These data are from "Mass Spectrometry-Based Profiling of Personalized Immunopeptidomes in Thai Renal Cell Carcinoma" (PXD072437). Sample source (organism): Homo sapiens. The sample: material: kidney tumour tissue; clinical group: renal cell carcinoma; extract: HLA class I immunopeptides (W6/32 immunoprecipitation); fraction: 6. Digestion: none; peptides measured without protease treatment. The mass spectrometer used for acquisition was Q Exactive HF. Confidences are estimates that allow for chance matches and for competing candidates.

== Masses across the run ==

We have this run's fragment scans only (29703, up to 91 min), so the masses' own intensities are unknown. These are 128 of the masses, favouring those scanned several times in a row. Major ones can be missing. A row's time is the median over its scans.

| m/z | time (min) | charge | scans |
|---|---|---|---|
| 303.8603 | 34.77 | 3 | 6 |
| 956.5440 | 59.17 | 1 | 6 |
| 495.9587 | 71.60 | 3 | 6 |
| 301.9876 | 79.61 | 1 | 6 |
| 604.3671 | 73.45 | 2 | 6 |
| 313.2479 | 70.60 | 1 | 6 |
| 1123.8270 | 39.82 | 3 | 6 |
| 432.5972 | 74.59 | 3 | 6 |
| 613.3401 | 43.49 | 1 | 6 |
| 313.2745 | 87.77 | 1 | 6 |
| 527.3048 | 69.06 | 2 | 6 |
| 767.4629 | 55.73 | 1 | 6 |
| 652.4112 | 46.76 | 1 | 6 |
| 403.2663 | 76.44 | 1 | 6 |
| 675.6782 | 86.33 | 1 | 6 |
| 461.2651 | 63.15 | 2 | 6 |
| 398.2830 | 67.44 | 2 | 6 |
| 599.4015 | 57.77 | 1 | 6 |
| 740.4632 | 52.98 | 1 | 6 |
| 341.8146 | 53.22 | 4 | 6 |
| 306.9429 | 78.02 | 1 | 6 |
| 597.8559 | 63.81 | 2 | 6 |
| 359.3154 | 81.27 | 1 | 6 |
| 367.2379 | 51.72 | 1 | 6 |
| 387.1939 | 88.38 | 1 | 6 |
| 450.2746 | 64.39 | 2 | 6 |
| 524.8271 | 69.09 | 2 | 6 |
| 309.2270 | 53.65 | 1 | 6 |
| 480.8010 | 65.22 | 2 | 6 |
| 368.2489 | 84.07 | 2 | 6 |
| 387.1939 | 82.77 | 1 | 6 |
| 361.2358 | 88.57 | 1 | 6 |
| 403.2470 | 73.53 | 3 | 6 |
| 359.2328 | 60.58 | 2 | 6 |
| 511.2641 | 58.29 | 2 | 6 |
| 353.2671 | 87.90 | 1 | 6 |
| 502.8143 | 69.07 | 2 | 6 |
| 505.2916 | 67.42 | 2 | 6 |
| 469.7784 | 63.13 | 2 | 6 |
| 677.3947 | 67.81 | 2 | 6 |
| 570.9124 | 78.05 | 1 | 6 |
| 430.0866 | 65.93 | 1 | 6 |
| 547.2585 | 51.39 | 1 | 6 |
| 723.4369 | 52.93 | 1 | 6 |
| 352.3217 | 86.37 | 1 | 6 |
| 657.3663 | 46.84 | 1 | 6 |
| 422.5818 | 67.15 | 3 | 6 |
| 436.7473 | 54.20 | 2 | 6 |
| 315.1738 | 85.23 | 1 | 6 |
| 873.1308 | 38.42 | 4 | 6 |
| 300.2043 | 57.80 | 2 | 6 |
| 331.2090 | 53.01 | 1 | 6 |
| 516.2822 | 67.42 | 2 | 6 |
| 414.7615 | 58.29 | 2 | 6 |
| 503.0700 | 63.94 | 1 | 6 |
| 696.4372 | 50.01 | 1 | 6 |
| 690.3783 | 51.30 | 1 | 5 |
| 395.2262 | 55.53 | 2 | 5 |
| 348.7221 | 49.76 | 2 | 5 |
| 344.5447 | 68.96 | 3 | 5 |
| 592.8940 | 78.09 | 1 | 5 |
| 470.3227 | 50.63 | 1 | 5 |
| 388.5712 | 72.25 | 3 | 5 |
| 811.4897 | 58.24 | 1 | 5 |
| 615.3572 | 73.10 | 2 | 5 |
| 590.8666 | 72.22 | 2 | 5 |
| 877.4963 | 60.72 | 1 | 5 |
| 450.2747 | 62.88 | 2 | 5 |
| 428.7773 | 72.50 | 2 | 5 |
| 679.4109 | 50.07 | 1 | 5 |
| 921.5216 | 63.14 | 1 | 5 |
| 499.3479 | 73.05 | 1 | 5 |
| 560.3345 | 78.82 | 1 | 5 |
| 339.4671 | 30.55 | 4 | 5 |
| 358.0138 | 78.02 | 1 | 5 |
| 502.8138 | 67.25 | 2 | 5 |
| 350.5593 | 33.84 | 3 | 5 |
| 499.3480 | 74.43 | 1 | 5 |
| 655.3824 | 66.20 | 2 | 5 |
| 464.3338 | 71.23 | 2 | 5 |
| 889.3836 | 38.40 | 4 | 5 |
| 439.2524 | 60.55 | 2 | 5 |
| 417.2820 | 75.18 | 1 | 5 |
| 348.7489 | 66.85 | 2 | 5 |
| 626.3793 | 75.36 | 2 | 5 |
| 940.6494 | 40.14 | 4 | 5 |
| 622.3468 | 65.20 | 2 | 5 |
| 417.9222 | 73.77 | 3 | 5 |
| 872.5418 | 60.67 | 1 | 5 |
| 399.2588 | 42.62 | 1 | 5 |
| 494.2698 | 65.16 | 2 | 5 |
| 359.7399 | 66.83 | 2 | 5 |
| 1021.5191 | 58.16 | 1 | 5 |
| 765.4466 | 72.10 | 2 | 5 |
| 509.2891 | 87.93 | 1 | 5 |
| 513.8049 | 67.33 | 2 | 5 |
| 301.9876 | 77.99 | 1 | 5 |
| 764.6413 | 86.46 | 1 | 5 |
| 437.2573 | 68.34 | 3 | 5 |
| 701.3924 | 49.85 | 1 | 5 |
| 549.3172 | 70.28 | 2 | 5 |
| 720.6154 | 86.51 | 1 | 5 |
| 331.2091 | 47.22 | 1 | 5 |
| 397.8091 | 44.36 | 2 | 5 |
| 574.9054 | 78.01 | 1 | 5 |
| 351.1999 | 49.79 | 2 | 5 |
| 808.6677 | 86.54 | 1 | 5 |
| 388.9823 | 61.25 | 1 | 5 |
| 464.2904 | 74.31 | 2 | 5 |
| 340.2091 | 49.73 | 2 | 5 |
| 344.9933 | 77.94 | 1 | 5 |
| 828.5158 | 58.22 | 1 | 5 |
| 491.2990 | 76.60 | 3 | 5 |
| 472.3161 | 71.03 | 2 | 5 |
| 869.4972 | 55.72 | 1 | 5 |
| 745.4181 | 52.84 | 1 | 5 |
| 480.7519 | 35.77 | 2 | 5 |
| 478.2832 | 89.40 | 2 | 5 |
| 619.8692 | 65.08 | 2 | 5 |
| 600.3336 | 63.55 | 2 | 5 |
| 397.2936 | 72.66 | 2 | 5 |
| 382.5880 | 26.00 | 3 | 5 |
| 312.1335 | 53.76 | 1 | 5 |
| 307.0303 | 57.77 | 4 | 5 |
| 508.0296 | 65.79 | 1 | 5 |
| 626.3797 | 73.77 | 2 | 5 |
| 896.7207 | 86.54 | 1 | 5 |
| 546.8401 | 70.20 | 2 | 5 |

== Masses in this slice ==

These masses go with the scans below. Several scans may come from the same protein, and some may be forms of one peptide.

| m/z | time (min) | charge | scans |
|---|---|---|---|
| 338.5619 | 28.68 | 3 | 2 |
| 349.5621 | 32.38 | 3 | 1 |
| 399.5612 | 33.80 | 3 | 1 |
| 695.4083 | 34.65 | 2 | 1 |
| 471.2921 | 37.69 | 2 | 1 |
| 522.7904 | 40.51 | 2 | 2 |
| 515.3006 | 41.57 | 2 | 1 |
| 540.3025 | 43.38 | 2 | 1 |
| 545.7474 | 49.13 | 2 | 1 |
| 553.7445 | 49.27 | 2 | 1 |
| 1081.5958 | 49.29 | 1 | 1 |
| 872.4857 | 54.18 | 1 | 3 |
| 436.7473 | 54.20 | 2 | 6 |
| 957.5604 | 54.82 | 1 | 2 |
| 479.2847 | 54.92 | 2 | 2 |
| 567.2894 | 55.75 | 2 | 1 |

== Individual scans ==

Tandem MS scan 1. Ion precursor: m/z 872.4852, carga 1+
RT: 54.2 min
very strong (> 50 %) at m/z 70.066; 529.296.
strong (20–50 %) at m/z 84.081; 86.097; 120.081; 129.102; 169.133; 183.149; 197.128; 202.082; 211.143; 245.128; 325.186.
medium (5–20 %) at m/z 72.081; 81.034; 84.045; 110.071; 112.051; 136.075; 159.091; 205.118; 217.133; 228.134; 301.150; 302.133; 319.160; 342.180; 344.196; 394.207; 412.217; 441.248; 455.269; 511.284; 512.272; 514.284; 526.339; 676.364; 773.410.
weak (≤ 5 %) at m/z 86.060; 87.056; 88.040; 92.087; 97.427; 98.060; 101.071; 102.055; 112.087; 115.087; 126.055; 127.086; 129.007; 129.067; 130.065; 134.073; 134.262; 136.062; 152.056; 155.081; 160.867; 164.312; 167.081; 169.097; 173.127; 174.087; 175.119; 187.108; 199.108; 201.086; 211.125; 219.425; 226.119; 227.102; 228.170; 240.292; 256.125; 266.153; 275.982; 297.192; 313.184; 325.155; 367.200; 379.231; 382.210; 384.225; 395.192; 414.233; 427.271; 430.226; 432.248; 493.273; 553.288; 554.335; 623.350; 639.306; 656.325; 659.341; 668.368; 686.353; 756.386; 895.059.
ID: VPFPLNSV (almost certain, 99%)
From: GPI ethanolamine phosphate transferase 1 (PIGN, O95427)
Peaks accounted for: 70.066: imm. P; 72.081: imm. V; 86.097: imm. L/I; 87.056: imm. N; 120.081: imm. F; 169.133: a2; 174.087: int NS-CO; 183.149: int PL-CO; 187.108: y2-H2O; 197.128: b2; 202.082: int NS; 205.118: y2; 211.143: int PL; 217.133: int PF-CO; 228.134: int LN; 245.128: int PF; 301.150: y3-H2O; 319.160: y3; 325.186: int PLN; 342.180: int PFP; 344.196: b3; 412.217: int PLNS; 414.233: y4-H2O; 432.248: y4; 441.248: b4; 511.284: y5-H2O; 512.272: y5-NH3; 526.339: a5; 529.296: y5; 554.335: b5; 659.341: y6-NH3; 668.368: b6; 676.364: y6; 756.386: y7-NH3; 773.410: y7

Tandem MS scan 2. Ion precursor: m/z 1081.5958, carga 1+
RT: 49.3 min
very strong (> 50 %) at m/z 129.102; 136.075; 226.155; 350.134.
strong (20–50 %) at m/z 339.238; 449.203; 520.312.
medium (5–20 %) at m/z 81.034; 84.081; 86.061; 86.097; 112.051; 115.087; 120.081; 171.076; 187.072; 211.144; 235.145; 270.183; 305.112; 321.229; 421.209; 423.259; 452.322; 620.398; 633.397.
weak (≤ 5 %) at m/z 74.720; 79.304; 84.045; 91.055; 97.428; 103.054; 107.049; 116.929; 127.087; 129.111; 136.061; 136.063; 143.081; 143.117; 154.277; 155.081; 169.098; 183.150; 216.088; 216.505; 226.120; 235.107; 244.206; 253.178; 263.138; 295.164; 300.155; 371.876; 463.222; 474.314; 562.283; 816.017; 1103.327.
ID: DAYVLPKLY (almost certain, 99%)
From: Putative ribosomal protein eS26-like (RPS26P11, Q5JNZ5) (or a close relative)
Peaks accounted for: 84.081: imm. K-NH3; 86.097: imm. L/I; 136.075: imm. Y; 187.072: b2; 295.164: y2; 339.238: int LPK; 350.134: b3; 421.209: a4; 423.259: y3; 449.203: b4; 452.322: int LPKL; 520.312: y4; 562.283: b5; 633.397: y5

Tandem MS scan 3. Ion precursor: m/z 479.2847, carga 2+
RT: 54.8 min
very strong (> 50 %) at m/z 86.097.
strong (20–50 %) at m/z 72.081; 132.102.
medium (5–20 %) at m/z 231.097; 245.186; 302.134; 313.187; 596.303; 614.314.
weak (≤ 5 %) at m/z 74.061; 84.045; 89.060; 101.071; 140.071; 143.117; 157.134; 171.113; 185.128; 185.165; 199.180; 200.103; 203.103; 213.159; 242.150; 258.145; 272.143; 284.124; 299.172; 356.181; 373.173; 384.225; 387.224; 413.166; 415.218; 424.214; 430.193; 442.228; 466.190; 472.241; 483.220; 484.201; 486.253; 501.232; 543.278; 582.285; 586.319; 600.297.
ID: TEAIQAVLL (almost certain, 99%)
From: WD repeat-containing protein 72 (WDR72, Q3MJ13)
Peaks accounted for: 72.081: imm. V; 74.061: a1; 84.045: imm. E-H2O; 86.097: imm. L/I; 101.071: imm. Q; 132.102: y1; 143.117: int AV-CO; 157.134: int AI-CO; 171.113: int AV; 185.128: int AI; 185.165: int VL-CO; 200.103: int QA; 203.103: a2; 213.159: int VL; 231.097: b2; 242.150: int IQ; 245.186: y2; 284.124: b3-H2O; 299.172: int QAV; 302.134: b3; 313.187: int AIQ; 384.225: int AIQA; 387.224: a4; 415.218: b4; 442.228: int EAIQ; 543.278: b5; 586.319: a6; 596.303: b6-H2O; 614.314: b6

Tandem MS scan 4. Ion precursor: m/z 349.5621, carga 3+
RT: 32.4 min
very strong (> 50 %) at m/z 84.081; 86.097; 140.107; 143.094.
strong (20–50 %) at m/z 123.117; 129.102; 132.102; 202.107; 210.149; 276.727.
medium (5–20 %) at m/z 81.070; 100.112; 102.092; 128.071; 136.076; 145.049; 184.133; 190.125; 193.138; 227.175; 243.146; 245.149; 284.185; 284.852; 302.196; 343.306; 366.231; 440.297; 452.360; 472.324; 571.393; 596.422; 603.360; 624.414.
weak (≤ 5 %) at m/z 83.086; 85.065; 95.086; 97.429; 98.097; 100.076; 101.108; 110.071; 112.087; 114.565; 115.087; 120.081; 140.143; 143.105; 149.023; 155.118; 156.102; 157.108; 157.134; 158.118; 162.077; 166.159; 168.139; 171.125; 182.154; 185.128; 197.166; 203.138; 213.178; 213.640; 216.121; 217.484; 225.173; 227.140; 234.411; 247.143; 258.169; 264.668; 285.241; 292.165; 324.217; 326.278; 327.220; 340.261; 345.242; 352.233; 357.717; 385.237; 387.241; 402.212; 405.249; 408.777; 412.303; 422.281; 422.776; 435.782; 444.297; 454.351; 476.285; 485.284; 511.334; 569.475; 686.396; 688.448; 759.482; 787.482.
ID: KYLAVRLAL (almost certain, 99%)
From: E3 ubiquitin-protein ligase RING2 (RNF2, Q99496)
Peaks accounted for: 84.081: imm. K-NH3; 86.097: imm. L/I; 101.108: a1; 112.087: imm. R-NH3; 132.102: y1; 136.076: imm. Y; 185.128: y2-H2O; 203.138: y2; 292.165: b2; 357.717: b6-NH3 2+; 366.231: b6 2+; 387.241: b3-H2O; 405.249: b3; 422.776: b7 2+; 472.324: y4; 476.285: b4; 571.393: y5

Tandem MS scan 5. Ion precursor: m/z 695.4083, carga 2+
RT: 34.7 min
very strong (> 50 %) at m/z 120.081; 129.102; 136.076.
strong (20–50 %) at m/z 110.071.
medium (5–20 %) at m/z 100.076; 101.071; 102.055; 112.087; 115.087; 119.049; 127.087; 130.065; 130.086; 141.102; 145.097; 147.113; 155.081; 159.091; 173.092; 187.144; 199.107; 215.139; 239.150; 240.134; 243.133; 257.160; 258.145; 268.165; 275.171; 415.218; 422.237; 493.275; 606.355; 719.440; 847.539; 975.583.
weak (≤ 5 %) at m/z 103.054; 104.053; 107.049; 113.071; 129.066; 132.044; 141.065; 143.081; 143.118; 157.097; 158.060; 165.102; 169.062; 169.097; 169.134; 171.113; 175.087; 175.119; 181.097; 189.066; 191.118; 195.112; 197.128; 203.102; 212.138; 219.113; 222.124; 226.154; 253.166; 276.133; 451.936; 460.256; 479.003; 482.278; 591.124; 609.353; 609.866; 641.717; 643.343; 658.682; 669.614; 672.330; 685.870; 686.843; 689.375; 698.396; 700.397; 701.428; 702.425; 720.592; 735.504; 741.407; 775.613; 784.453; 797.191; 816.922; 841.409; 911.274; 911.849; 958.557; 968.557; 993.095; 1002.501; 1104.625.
ID: ATLEQKILAFQK (almost certain, 99%)
From: GAS2-like protein 3 (GAS2L3, Q86XJ1)
Peaks accounted for: 101.071: imm. Q; 102.055: imm. E; 120.081: imm. F; 129.102: y1-H2O; 130.086: y1-NH3; 145.097: a2; 147.113: y1; 155.081: b2-H2O; 173.092: b2; 257.160: y2-H2O; 258.145: y2-NH3; 268.165: b3-H2O; 275.171: y2; 415.218: b4; 422.237: y3; 460.256: int LAFQ; 493.275: y4; 606.355: y5; 702.425: y6-NH3; 719.440: y6; 784.453: b7; 847.539: y7; 958.557: y8-NH3; 975.583: y8; 1104.625: y9

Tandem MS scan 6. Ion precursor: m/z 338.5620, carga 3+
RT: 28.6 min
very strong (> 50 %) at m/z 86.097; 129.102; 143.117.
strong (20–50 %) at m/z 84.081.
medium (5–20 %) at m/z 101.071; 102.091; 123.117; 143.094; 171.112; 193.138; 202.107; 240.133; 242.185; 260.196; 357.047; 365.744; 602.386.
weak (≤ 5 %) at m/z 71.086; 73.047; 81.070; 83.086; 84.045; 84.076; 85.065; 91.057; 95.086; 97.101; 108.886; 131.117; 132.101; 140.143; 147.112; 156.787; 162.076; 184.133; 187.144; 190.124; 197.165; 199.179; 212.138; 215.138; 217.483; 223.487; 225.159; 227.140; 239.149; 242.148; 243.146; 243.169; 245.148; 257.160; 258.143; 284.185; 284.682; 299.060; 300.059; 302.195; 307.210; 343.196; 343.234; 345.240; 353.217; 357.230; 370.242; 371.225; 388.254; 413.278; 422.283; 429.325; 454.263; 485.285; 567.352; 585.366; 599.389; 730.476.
ID: GLLKTLQKL (almost certain, 99%)
From: Chloride intracellular channel protein 4 (CLIC4, Q9Y696)
Peaks accounted for: 84.045: imm. Q-NH3; 84.081: imm. K-NH3; 86.097: imm. L/I; 101.071: imm. Q; 132.101: y1; 143.117: a2; 171.112: b2; 187.144: int TL-CO; 215.138: int TL; 242.148: int LQ; 242.185: y2-H2O; 243.169: y2-NH3; 257.160: int QK; 260.196: y2; 343.196: int TLQ; 343.234: int LKT; 357.230: y6-NH3 2+; 365.744: y6 2+; 370.242: y3-H2O; 371.225: y3-NH3; 388.254: y3; 413.278: y7-H2O 2+; 422.283: y7 2+; 602.386: y5; 730.476: y6

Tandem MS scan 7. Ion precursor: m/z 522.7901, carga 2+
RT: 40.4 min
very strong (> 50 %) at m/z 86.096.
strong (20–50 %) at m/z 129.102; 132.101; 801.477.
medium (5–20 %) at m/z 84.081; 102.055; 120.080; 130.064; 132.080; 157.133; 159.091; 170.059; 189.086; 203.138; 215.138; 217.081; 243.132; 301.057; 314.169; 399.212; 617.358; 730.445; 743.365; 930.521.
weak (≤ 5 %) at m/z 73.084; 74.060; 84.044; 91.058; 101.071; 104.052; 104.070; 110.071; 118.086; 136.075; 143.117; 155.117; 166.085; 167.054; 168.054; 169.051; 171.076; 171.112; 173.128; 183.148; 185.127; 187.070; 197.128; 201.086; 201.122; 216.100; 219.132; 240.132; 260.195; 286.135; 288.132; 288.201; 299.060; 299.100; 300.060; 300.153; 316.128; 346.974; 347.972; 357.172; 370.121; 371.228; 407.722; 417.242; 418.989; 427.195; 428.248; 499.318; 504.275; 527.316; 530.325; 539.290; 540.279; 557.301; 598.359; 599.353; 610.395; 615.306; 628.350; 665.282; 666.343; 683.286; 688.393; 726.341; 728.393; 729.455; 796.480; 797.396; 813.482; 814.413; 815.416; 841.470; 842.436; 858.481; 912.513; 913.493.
ID: WEKLGEVAL (almost certain, 99%)
From: Coatomer subunit alpha (COPA, P53621)
Peaks accounted for: 84.044: imm. E-H2O; 84.081: imm. K-NH3; 86.096: imm. L/I; 102.055: imm. E; 132.101: y1; 159.091: imm. W; 185.127: y2-H2O; 203.138: y2; 288.132: a2; 300.153: int LGE; 316.128: b2; 371.228: int EKL; 427.195: b3-NH3; 428.248: int EKLG; 539.290: b4-H2O; 540.279: b4-NH3; 557.301: b4; 726.341: b6-NH3; 729.455: y7; 743.365: b6; 841.470: y8-NH3; 842.436: b7; 858.481: y8; 913.493: b8

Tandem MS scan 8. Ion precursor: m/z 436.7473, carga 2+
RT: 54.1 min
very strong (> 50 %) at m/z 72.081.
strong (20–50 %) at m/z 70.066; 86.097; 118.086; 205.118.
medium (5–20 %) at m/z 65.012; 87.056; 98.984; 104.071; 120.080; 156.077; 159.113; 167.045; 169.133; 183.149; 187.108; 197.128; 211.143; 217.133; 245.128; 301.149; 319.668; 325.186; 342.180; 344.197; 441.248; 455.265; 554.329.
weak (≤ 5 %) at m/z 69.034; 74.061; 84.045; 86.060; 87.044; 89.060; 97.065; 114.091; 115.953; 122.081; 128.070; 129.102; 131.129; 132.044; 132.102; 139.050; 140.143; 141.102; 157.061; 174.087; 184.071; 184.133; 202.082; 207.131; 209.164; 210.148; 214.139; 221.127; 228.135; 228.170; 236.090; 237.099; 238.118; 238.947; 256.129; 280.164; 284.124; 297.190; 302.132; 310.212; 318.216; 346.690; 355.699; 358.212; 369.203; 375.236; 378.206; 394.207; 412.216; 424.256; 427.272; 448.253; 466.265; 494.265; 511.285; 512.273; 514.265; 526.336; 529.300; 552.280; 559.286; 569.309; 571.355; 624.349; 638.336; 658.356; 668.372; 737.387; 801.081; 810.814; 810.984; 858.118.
The same neutral mass as scan 1, at another charge and at about the same time. The peaks in common include that scan's b2, b3, b4, b5, b6, y2 and y5.
ID: VPFPLNSV (almost certain, 98%)
From: GPI ethanolamine phosphate transferase 1 (PIGN, O95427)
Peaks accounted for: 70.066: imm. P; 72.081: imm. V; 86.097: imm. L/I; 87.056: imm. N; 118.086: y1; 120.080: imm. F; 169.133: a2; 174.087: int NS-CO; 183.149: int PL-CO; 184.071: int NS-H2O; 187.108: y2-H2O; 197.128: b2; 202.082: int NS; 205.118: y2; 211.143: int PL; 217.133: int PF-CO; 228.135: int LN; 245.128: int PF; 301.149: y3-H2O; 302.132: y3-NH3; 325.186: int PLN; 342.180: int PFP; 344.197: b3; 358.212: int FPL; 412.216: int PLNS; 441.248: b4; 455.265: int PFPL; 511.285: y5-H2O; 512.273: y5-NH3; 526.336: a5; 529.300: y5; 554.329: b5; 569.309: int PFPLN; 658.356: y6-H2O; 668.372: b6

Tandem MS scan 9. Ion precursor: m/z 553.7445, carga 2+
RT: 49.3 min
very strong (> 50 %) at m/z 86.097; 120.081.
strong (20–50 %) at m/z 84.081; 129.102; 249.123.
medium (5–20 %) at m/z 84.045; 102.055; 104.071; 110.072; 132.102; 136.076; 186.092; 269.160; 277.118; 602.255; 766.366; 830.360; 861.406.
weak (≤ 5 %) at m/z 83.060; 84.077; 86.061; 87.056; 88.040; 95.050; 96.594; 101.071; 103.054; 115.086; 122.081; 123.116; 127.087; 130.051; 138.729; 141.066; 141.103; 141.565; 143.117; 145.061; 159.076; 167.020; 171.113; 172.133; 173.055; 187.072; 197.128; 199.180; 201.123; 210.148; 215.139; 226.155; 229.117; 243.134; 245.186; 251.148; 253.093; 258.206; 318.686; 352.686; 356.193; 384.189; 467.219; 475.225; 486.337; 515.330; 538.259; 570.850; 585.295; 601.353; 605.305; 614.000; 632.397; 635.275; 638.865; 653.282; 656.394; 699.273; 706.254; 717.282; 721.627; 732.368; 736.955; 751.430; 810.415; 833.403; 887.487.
ID: FELDAM(ox)DHL (almost certain, 99%)
From: Putative RNA-binding protein Luc7-like 2 (LUC7L2, Q9Y383) (or a close relative)
Peaks accounted for: 84.045: imm. E-H2O; 86.097: imm. L/I; 88.040: imm. D; 102.055: imm. E; 110.072: imm. H; 120.081: imm. F; 132.102: y1; 159.076: int DA-CO; 187.072: int DA; 201.123: int LD-CO; 215.139: int EL-CO; 229.117: int LD; 243.134: int EL; 249.123: a2; 251.148: y2-H2O; 253.093: int DH; 269.160: y2; 277.118: b2; 384.189: y3; 538.259: y5-CH4SO; 602.255: y5; 699.273: y6-H2O; 717.282: y6; 830.360: y7

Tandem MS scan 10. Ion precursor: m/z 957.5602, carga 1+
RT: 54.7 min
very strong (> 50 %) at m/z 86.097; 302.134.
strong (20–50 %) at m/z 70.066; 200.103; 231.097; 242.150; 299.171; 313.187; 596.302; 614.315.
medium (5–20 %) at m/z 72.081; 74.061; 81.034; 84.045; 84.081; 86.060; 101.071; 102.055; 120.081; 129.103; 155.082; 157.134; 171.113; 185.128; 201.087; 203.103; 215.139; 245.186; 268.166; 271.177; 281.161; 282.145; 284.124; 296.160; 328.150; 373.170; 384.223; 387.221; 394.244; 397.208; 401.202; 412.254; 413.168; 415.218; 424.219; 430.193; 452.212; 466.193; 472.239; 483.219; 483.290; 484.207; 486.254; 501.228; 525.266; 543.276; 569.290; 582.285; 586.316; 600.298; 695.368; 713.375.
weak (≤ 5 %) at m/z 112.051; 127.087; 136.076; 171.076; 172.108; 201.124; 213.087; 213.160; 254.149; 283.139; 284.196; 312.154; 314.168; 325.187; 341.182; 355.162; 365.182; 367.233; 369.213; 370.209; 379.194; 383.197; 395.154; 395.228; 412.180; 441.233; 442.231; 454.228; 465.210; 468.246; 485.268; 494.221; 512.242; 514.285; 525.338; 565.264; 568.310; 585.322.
The same neutral mass as scan 3, at another charge and at about the same time. Shared peaks include scan 3's b2, b3, b4, b5, b6 and y2.
ID: TEAIQAVLL (almost certain, 99%)
From: WD repeat-containing protein 72 (WDR72, Q3MJ13)
Peaks accounted for: 72.081: imm. V; 74.061: a1; 84.045: imm. E-H2O; 86.097: imm. L/I; 101.071: imm. Q; 102.055: imm. E; 203.103: a2; 231.097: b2; 245.186: y2; 284.196: int AVL; 296.160: int EAI-H2O; 299.171: int QAV; 302.134: b3; 313.187: int AIQ; 314.168: int EAI; 384.223: int AIQA; 387.221: a4; 397.208: b4-H2O; 412.254: int IQAV; 415.218: b4; 442.231: int EAIQ; 525.266: b5-H2O; 543.276: b5; 586.316: a6; 596.302: b6-H2O; 614.315: b6; 695.368: b7-H2O; 713.375: b7

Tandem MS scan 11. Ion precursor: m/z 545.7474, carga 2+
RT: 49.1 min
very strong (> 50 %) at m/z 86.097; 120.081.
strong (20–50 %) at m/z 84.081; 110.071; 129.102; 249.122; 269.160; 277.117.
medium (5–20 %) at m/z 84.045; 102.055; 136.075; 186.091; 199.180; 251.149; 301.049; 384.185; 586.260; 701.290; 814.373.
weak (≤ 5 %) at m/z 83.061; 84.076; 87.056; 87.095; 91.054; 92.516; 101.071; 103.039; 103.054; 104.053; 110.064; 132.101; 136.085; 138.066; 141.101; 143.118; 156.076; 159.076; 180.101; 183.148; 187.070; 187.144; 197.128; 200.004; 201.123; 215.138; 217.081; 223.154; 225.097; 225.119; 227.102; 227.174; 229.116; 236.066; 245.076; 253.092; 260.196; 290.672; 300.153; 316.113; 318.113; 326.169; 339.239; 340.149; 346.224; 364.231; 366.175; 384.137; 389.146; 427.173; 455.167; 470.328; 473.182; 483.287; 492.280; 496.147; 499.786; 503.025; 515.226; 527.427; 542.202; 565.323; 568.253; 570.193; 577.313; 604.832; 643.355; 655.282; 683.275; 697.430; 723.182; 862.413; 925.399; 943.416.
Against scan 9, this peptide measures about 15.99 Da lighter. The peaks in common include that scan's b2, y1, y2 and y3. Moved by the same mass: scan 9's y5 to 586.260, y6 to 701.290, y7 to 814.373.
ID: FELDAMDHL (almost certain, 99%)
From: Putative RNA-binding protein Luc7-like 2 (LUC7L2, Q9Y383) (or a close relative)
Peaks accounted for: 84.045: imm. E-H2O; 86.097: imm. L/I; 102.055: imm. E; 104.053: imm. M; 110.071: imm. H; 120.081: imm. F; 132.101: y1; 159.076: int DA-CO; 187.070: int DA; 201.123: int LD-CO; 225.097: int DH-CO; 229.116: int LD; 249.122: a2; 251.149: y2-H2O; 253.092: int DH; 269.160: y2; 277.117: b2; 300.153: int LDA; 366.175: y3-H2O; 384.185: y3; 455.167: int AMDH; 515.226: y4; 568.253: y5-H2O; 586.260: y5; 683.275: y6-H2O; 701.290: y6; 814.373: y7; 925.399: y8-H2O; 943.416: y8

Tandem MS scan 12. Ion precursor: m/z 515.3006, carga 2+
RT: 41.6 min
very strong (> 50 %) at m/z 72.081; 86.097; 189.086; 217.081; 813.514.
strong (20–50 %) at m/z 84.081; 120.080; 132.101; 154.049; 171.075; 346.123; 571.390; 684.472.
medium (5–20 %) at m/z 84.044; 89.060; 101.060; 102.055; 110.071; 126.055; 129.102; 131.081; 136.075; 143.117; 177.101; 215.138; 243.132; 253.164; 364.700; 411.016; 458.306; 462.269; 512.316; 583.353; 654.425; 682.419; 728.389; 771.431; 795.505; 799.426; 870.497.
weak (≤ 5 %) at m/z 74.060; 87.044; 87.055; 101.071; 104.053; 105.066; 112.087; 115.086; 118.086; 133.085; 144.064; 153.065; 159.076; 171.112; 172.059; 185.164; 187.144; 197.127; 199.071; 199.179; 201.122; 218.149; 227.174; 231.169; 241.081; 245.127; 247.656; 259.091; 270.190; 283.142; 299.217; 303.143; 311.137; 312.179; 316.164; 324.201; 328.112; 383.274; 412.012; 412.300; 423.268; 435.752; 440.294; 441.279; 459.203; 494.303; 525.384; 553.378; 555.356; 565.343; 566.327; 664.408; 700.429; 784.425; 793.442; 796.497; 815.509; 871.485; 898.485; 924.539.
ID: SEEILRAVL (almost certain, 99%)
From: tRNA (guanine(37)-N(1))-methyltransferase (TRMT5, Q32P41)
Peaks accounted for: 72.081: imm. V; 84.044: imm. E-H2O; 86.097: imm. L/I; 102.055: imm. E; 112.087: imm. R-NH3; 132.101: y1; 143.117: int AV-CO; 171.112: int AV; 189.086: a2; 199.071: b2-H2O; 199.179: int IL-CO; 215.138: int EI-CO; 217.081: b2; 227.174: int IL; 231.169: y2; 241.081: int EE-H2O; 243.132: int EI; 259.091: int EE; 270.190: int LR; 328.112: b3-H2O; 346.123: b3; 364.700: b6 2+; 383.274: int ILR; 440.294: y4-H2O; 441.279: y4-NH3; 458.306: y4; 459.203: b4; 512.316: int EILR; 571.390: y5; 684.472: y6; 728.389: b6; 771.431: a7; 795.505: y7-H2O; 799.426: b7; 813.514: y7; 924.539: y8-H2O

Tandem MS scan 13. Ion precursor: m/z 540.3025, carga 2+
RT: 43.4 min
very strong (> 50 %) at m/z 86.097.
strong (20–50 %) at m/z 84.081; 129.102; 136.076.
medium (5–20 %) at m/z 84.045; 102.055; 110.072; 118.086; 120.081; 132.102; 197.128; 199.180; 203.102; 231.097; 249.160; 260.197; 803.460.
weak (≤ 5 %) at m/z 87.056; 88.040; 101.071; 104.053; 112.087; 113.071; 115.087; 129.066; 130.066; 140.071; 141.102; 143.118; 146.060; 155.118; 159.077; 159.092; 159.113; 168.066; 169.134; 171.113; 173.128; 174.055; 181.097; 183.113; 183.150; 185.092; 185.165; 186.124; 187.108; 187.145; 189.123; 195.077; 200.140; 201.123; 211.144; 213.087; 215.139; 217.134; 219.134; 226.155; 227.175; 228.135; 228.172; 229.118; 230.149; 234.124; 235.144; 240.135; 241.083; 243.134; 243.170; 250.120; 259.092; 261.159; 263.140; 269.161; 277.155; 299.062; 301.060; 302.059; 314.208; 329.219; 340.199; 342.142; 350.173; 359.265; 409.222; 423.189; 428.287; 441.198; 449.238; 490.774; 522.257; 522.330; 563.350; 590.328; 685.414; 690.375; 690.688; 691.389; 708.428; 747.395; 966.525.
ID: EEISVYVKL (almost certain, 99%)
From: Melanoma inhibitory activity protein 2 (MIA2, Q96PC5)
Peaks accounted for: 84.045: imm. E-H2O; 84.081: imm. K-NH3; 86.097: imm. L/I; 102.055: a1; 132.102: y1; 136.076: imm. Y; 231.097: a2; 241.083: b2-H2O; 243.170: y2-NH3; 259.092: b2; 260.197: y2; 350.173: int SVY; 359.265: y3; 441.198: b4-H2O; 449.238: int SVYV; 522.330: y4; 708.428: y6

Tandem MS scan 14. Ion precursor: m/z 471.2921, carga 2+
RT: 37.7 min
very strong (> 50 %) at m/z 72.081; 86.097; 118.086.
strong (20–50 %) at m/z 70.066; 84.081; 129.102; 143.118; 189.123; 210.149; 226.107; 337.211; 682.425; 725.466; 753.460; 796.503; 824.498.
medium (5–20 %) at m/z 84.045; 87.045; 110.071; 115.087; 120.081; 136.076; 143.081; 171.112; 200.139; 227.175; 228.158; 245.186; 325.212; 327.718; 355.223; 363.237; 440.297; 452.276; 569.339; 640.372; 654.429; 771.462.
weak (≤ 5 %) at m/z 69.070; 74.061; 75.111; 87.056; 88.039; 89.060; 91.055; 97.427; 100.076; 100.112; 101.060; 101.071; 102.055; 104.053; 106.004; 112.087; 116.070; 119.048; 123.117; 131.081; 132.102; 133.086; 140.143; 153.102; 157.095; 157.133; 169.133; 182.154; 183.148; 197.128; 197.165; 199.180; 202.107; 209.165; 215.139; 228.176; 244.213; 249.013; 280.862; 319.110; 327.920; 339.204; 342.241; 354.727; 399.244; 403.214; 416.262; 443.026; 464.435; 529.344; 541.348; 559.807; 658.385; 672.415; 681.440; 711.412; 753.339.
ID: GLIRELAAV (almost certain, 99%)
From: BRD4-interacting chromatin-remodeling complex-associated protein (BICRA, Q9NZM4)
Peaks accounted for: 72.081: imm. V; 84.045: imm. E-H2O; 86.097: imm. L/I; 100.076: y1-H2O; 102.055: imm. E; 112.087: imm. R-NH3; 115.087: int AA-CO; 118.086: y1; 143.081: int AA; 143.118: a2; 153.102: b2-H2O; 171.112: b2; 189.123: y2; 199.180: int LI-CO; 227.175: int LI; 440.297: b4; 541.348: a5; 569.339: b5; 640.372: y6-H2O; 654.429: a6; 658.385: y6; 682.425: b6; 725.466: a7; 753.460: b7; 796.503: a8; 824.498: b8

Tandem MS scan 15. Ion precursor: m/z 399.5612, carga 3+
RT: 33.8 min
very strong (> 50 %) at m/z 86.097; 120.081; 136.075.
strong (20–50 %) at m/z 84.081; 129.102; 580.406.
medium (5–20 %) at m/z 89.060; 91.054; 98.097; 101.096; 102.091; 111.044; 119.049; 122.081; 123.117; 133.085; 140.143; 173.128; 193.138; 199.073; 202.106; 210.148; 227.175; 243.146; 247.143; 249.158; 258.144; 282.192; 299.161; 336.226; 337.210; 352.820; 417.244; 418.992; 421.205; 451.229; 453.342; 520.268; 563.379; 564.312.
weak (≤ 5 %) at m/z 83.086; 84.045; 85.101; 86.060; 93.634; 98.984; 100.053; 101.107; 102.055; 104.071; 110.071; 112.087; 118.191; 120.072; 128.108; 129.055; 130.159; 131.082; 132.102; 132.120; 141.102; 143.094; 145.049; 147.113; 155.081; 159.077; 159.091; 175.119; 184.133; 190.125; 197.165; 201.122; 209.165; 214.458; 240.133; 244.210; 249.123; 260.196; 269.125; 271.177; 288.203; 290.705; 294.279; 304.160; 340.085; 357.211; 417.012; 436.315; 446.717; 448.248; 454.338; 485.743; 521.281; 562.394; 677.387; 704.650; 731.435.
ID: KEVYLFERI (almost certain, 99%)
From: Vacuolar protein sorting-associated protein 45 (VPS45, Q9NRW7)
Peaks accounted for: 84.045: imm. E-H2O; 84.081: imm. K-NH3; 86.097: imm. L/I; 101.107: a1; 102.055: imm. E; 112.087: imm. R-NH3; 120.081: imm. F; 132.102: y1; 136.075: imm. Y; 240.133: b2-H2O; 258.144: b2; 271.177: y2-NH3; 288.203: y2; 357.211: b3; 417.244: y3; 520.268: b4; 564.312: y4; 677.387: y5

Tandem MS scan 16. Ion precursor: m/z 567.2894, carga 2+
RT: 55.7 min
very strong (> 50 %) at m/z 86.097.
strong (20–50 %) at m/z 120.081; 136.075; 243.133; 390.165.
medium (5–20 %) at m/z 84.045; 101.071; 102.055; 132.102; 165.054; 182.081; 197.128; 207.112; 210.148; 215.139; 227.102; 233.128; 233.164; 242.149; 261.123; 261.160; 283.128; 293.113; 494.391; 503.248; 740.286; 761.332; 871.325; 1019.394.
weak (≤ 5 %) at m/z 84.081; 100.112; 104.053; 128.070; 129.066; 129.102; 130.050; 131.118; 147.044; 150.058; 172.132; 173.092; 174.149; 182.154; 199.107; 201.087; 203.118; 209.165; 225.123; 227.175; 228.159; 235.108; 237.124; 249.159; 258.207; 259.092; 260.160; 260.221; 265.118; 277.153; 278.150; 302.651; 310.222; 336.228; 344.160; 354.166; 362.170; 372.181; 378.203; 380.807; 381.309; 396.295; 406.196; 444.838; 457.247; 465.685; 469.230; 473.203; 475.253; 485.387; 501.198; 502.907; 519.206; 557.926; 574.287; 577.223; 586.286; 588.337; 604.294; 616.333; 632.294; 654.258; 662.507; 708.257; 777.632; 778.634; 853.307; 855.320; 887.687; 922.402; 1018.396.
ID: LEEPYEIQL (almost certain, 99%)
From: Death-associated protein kinase 1 (DAPK1, P53355)
Peaks accounted for: 84.045: imm. E-H2O; 86.097: imm. L/I; 101.071: imm. Q; 102.055: imm. E; 132.102: y1; 136.075: imm. Y; 215.139: a2; 225.123: b2-H2O; 242.149: y2-H2O; 243.133: b2; 260.160: y2; 354.166: b3-H2O; 372.181: b3; 390.165: int EPY; 406.196: int YEI; 469.230: b4; 503.248: int PYEI; 519.206: int EEPY; 604.294: a5; 632.294: b5; 761.332: b6

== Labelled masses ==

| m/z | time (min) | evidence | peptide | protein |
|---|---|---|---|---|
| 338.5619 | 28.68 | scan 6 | GLLKTLQKL | CLIC4 |
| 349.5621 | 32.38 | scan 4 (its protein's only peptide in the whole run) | KYLAVRLAL | RNF2 (rests on one peptide) |
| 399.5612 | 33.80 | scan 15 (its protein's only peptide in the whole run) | KEVYLFERI | VPS45 (rests on one peptide) |
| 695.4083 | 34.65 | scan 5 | ATLEQKILAFQK | GAS2L3 |
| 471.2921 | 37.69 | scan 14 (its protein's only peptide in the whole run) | GLIRELAAV | BICRA (rests on one peptide) |
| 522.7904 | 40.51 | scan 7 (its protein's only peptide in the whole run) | WEKLGEVAL | COPA (rests on one peptide) |
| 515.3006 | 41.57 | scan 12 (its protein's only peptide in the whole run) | SEEILRAVL | TRMT5 (rests on one peptide) |
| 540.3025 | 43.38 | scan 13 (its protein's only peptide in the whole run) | EEISVYVKL | MIA2 (rests on one peptide) |
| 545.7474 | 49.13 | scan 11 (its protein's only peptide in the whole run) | FELDAMDHL | LUC7L2 (or a close relative) (rests on one peptide) |
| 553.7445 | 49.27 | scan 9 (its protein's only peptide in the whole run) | FELDAM(ox)DHL | LUC7L2 (or a close relative) (rests on one peptide) |
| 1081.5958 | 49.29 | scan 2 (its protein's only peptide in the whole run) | DAYVLPKLY | RPS26P11 (or a close relative) (rests on one peptide) |
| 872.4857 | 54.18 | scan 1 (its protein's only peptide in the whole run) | VPFPLNSV | PIGN (rests on one peptide) |
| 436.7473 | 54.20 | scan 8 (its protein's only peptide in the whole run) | VPFPLNSV | PIGN (rests on one peptide) |
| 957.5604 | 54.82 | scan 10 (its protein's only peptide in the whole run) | TEAIQAVLL | WDR72 (rests on one peptide) |
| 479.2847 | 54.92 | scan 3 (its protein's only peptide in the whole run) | TEAIQAVLL | WDR72 (rests on one peptide) |
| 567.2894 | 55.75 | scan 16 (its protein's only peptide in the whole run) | LEEPYEIQL | DAPK1 (rests on one peptide) |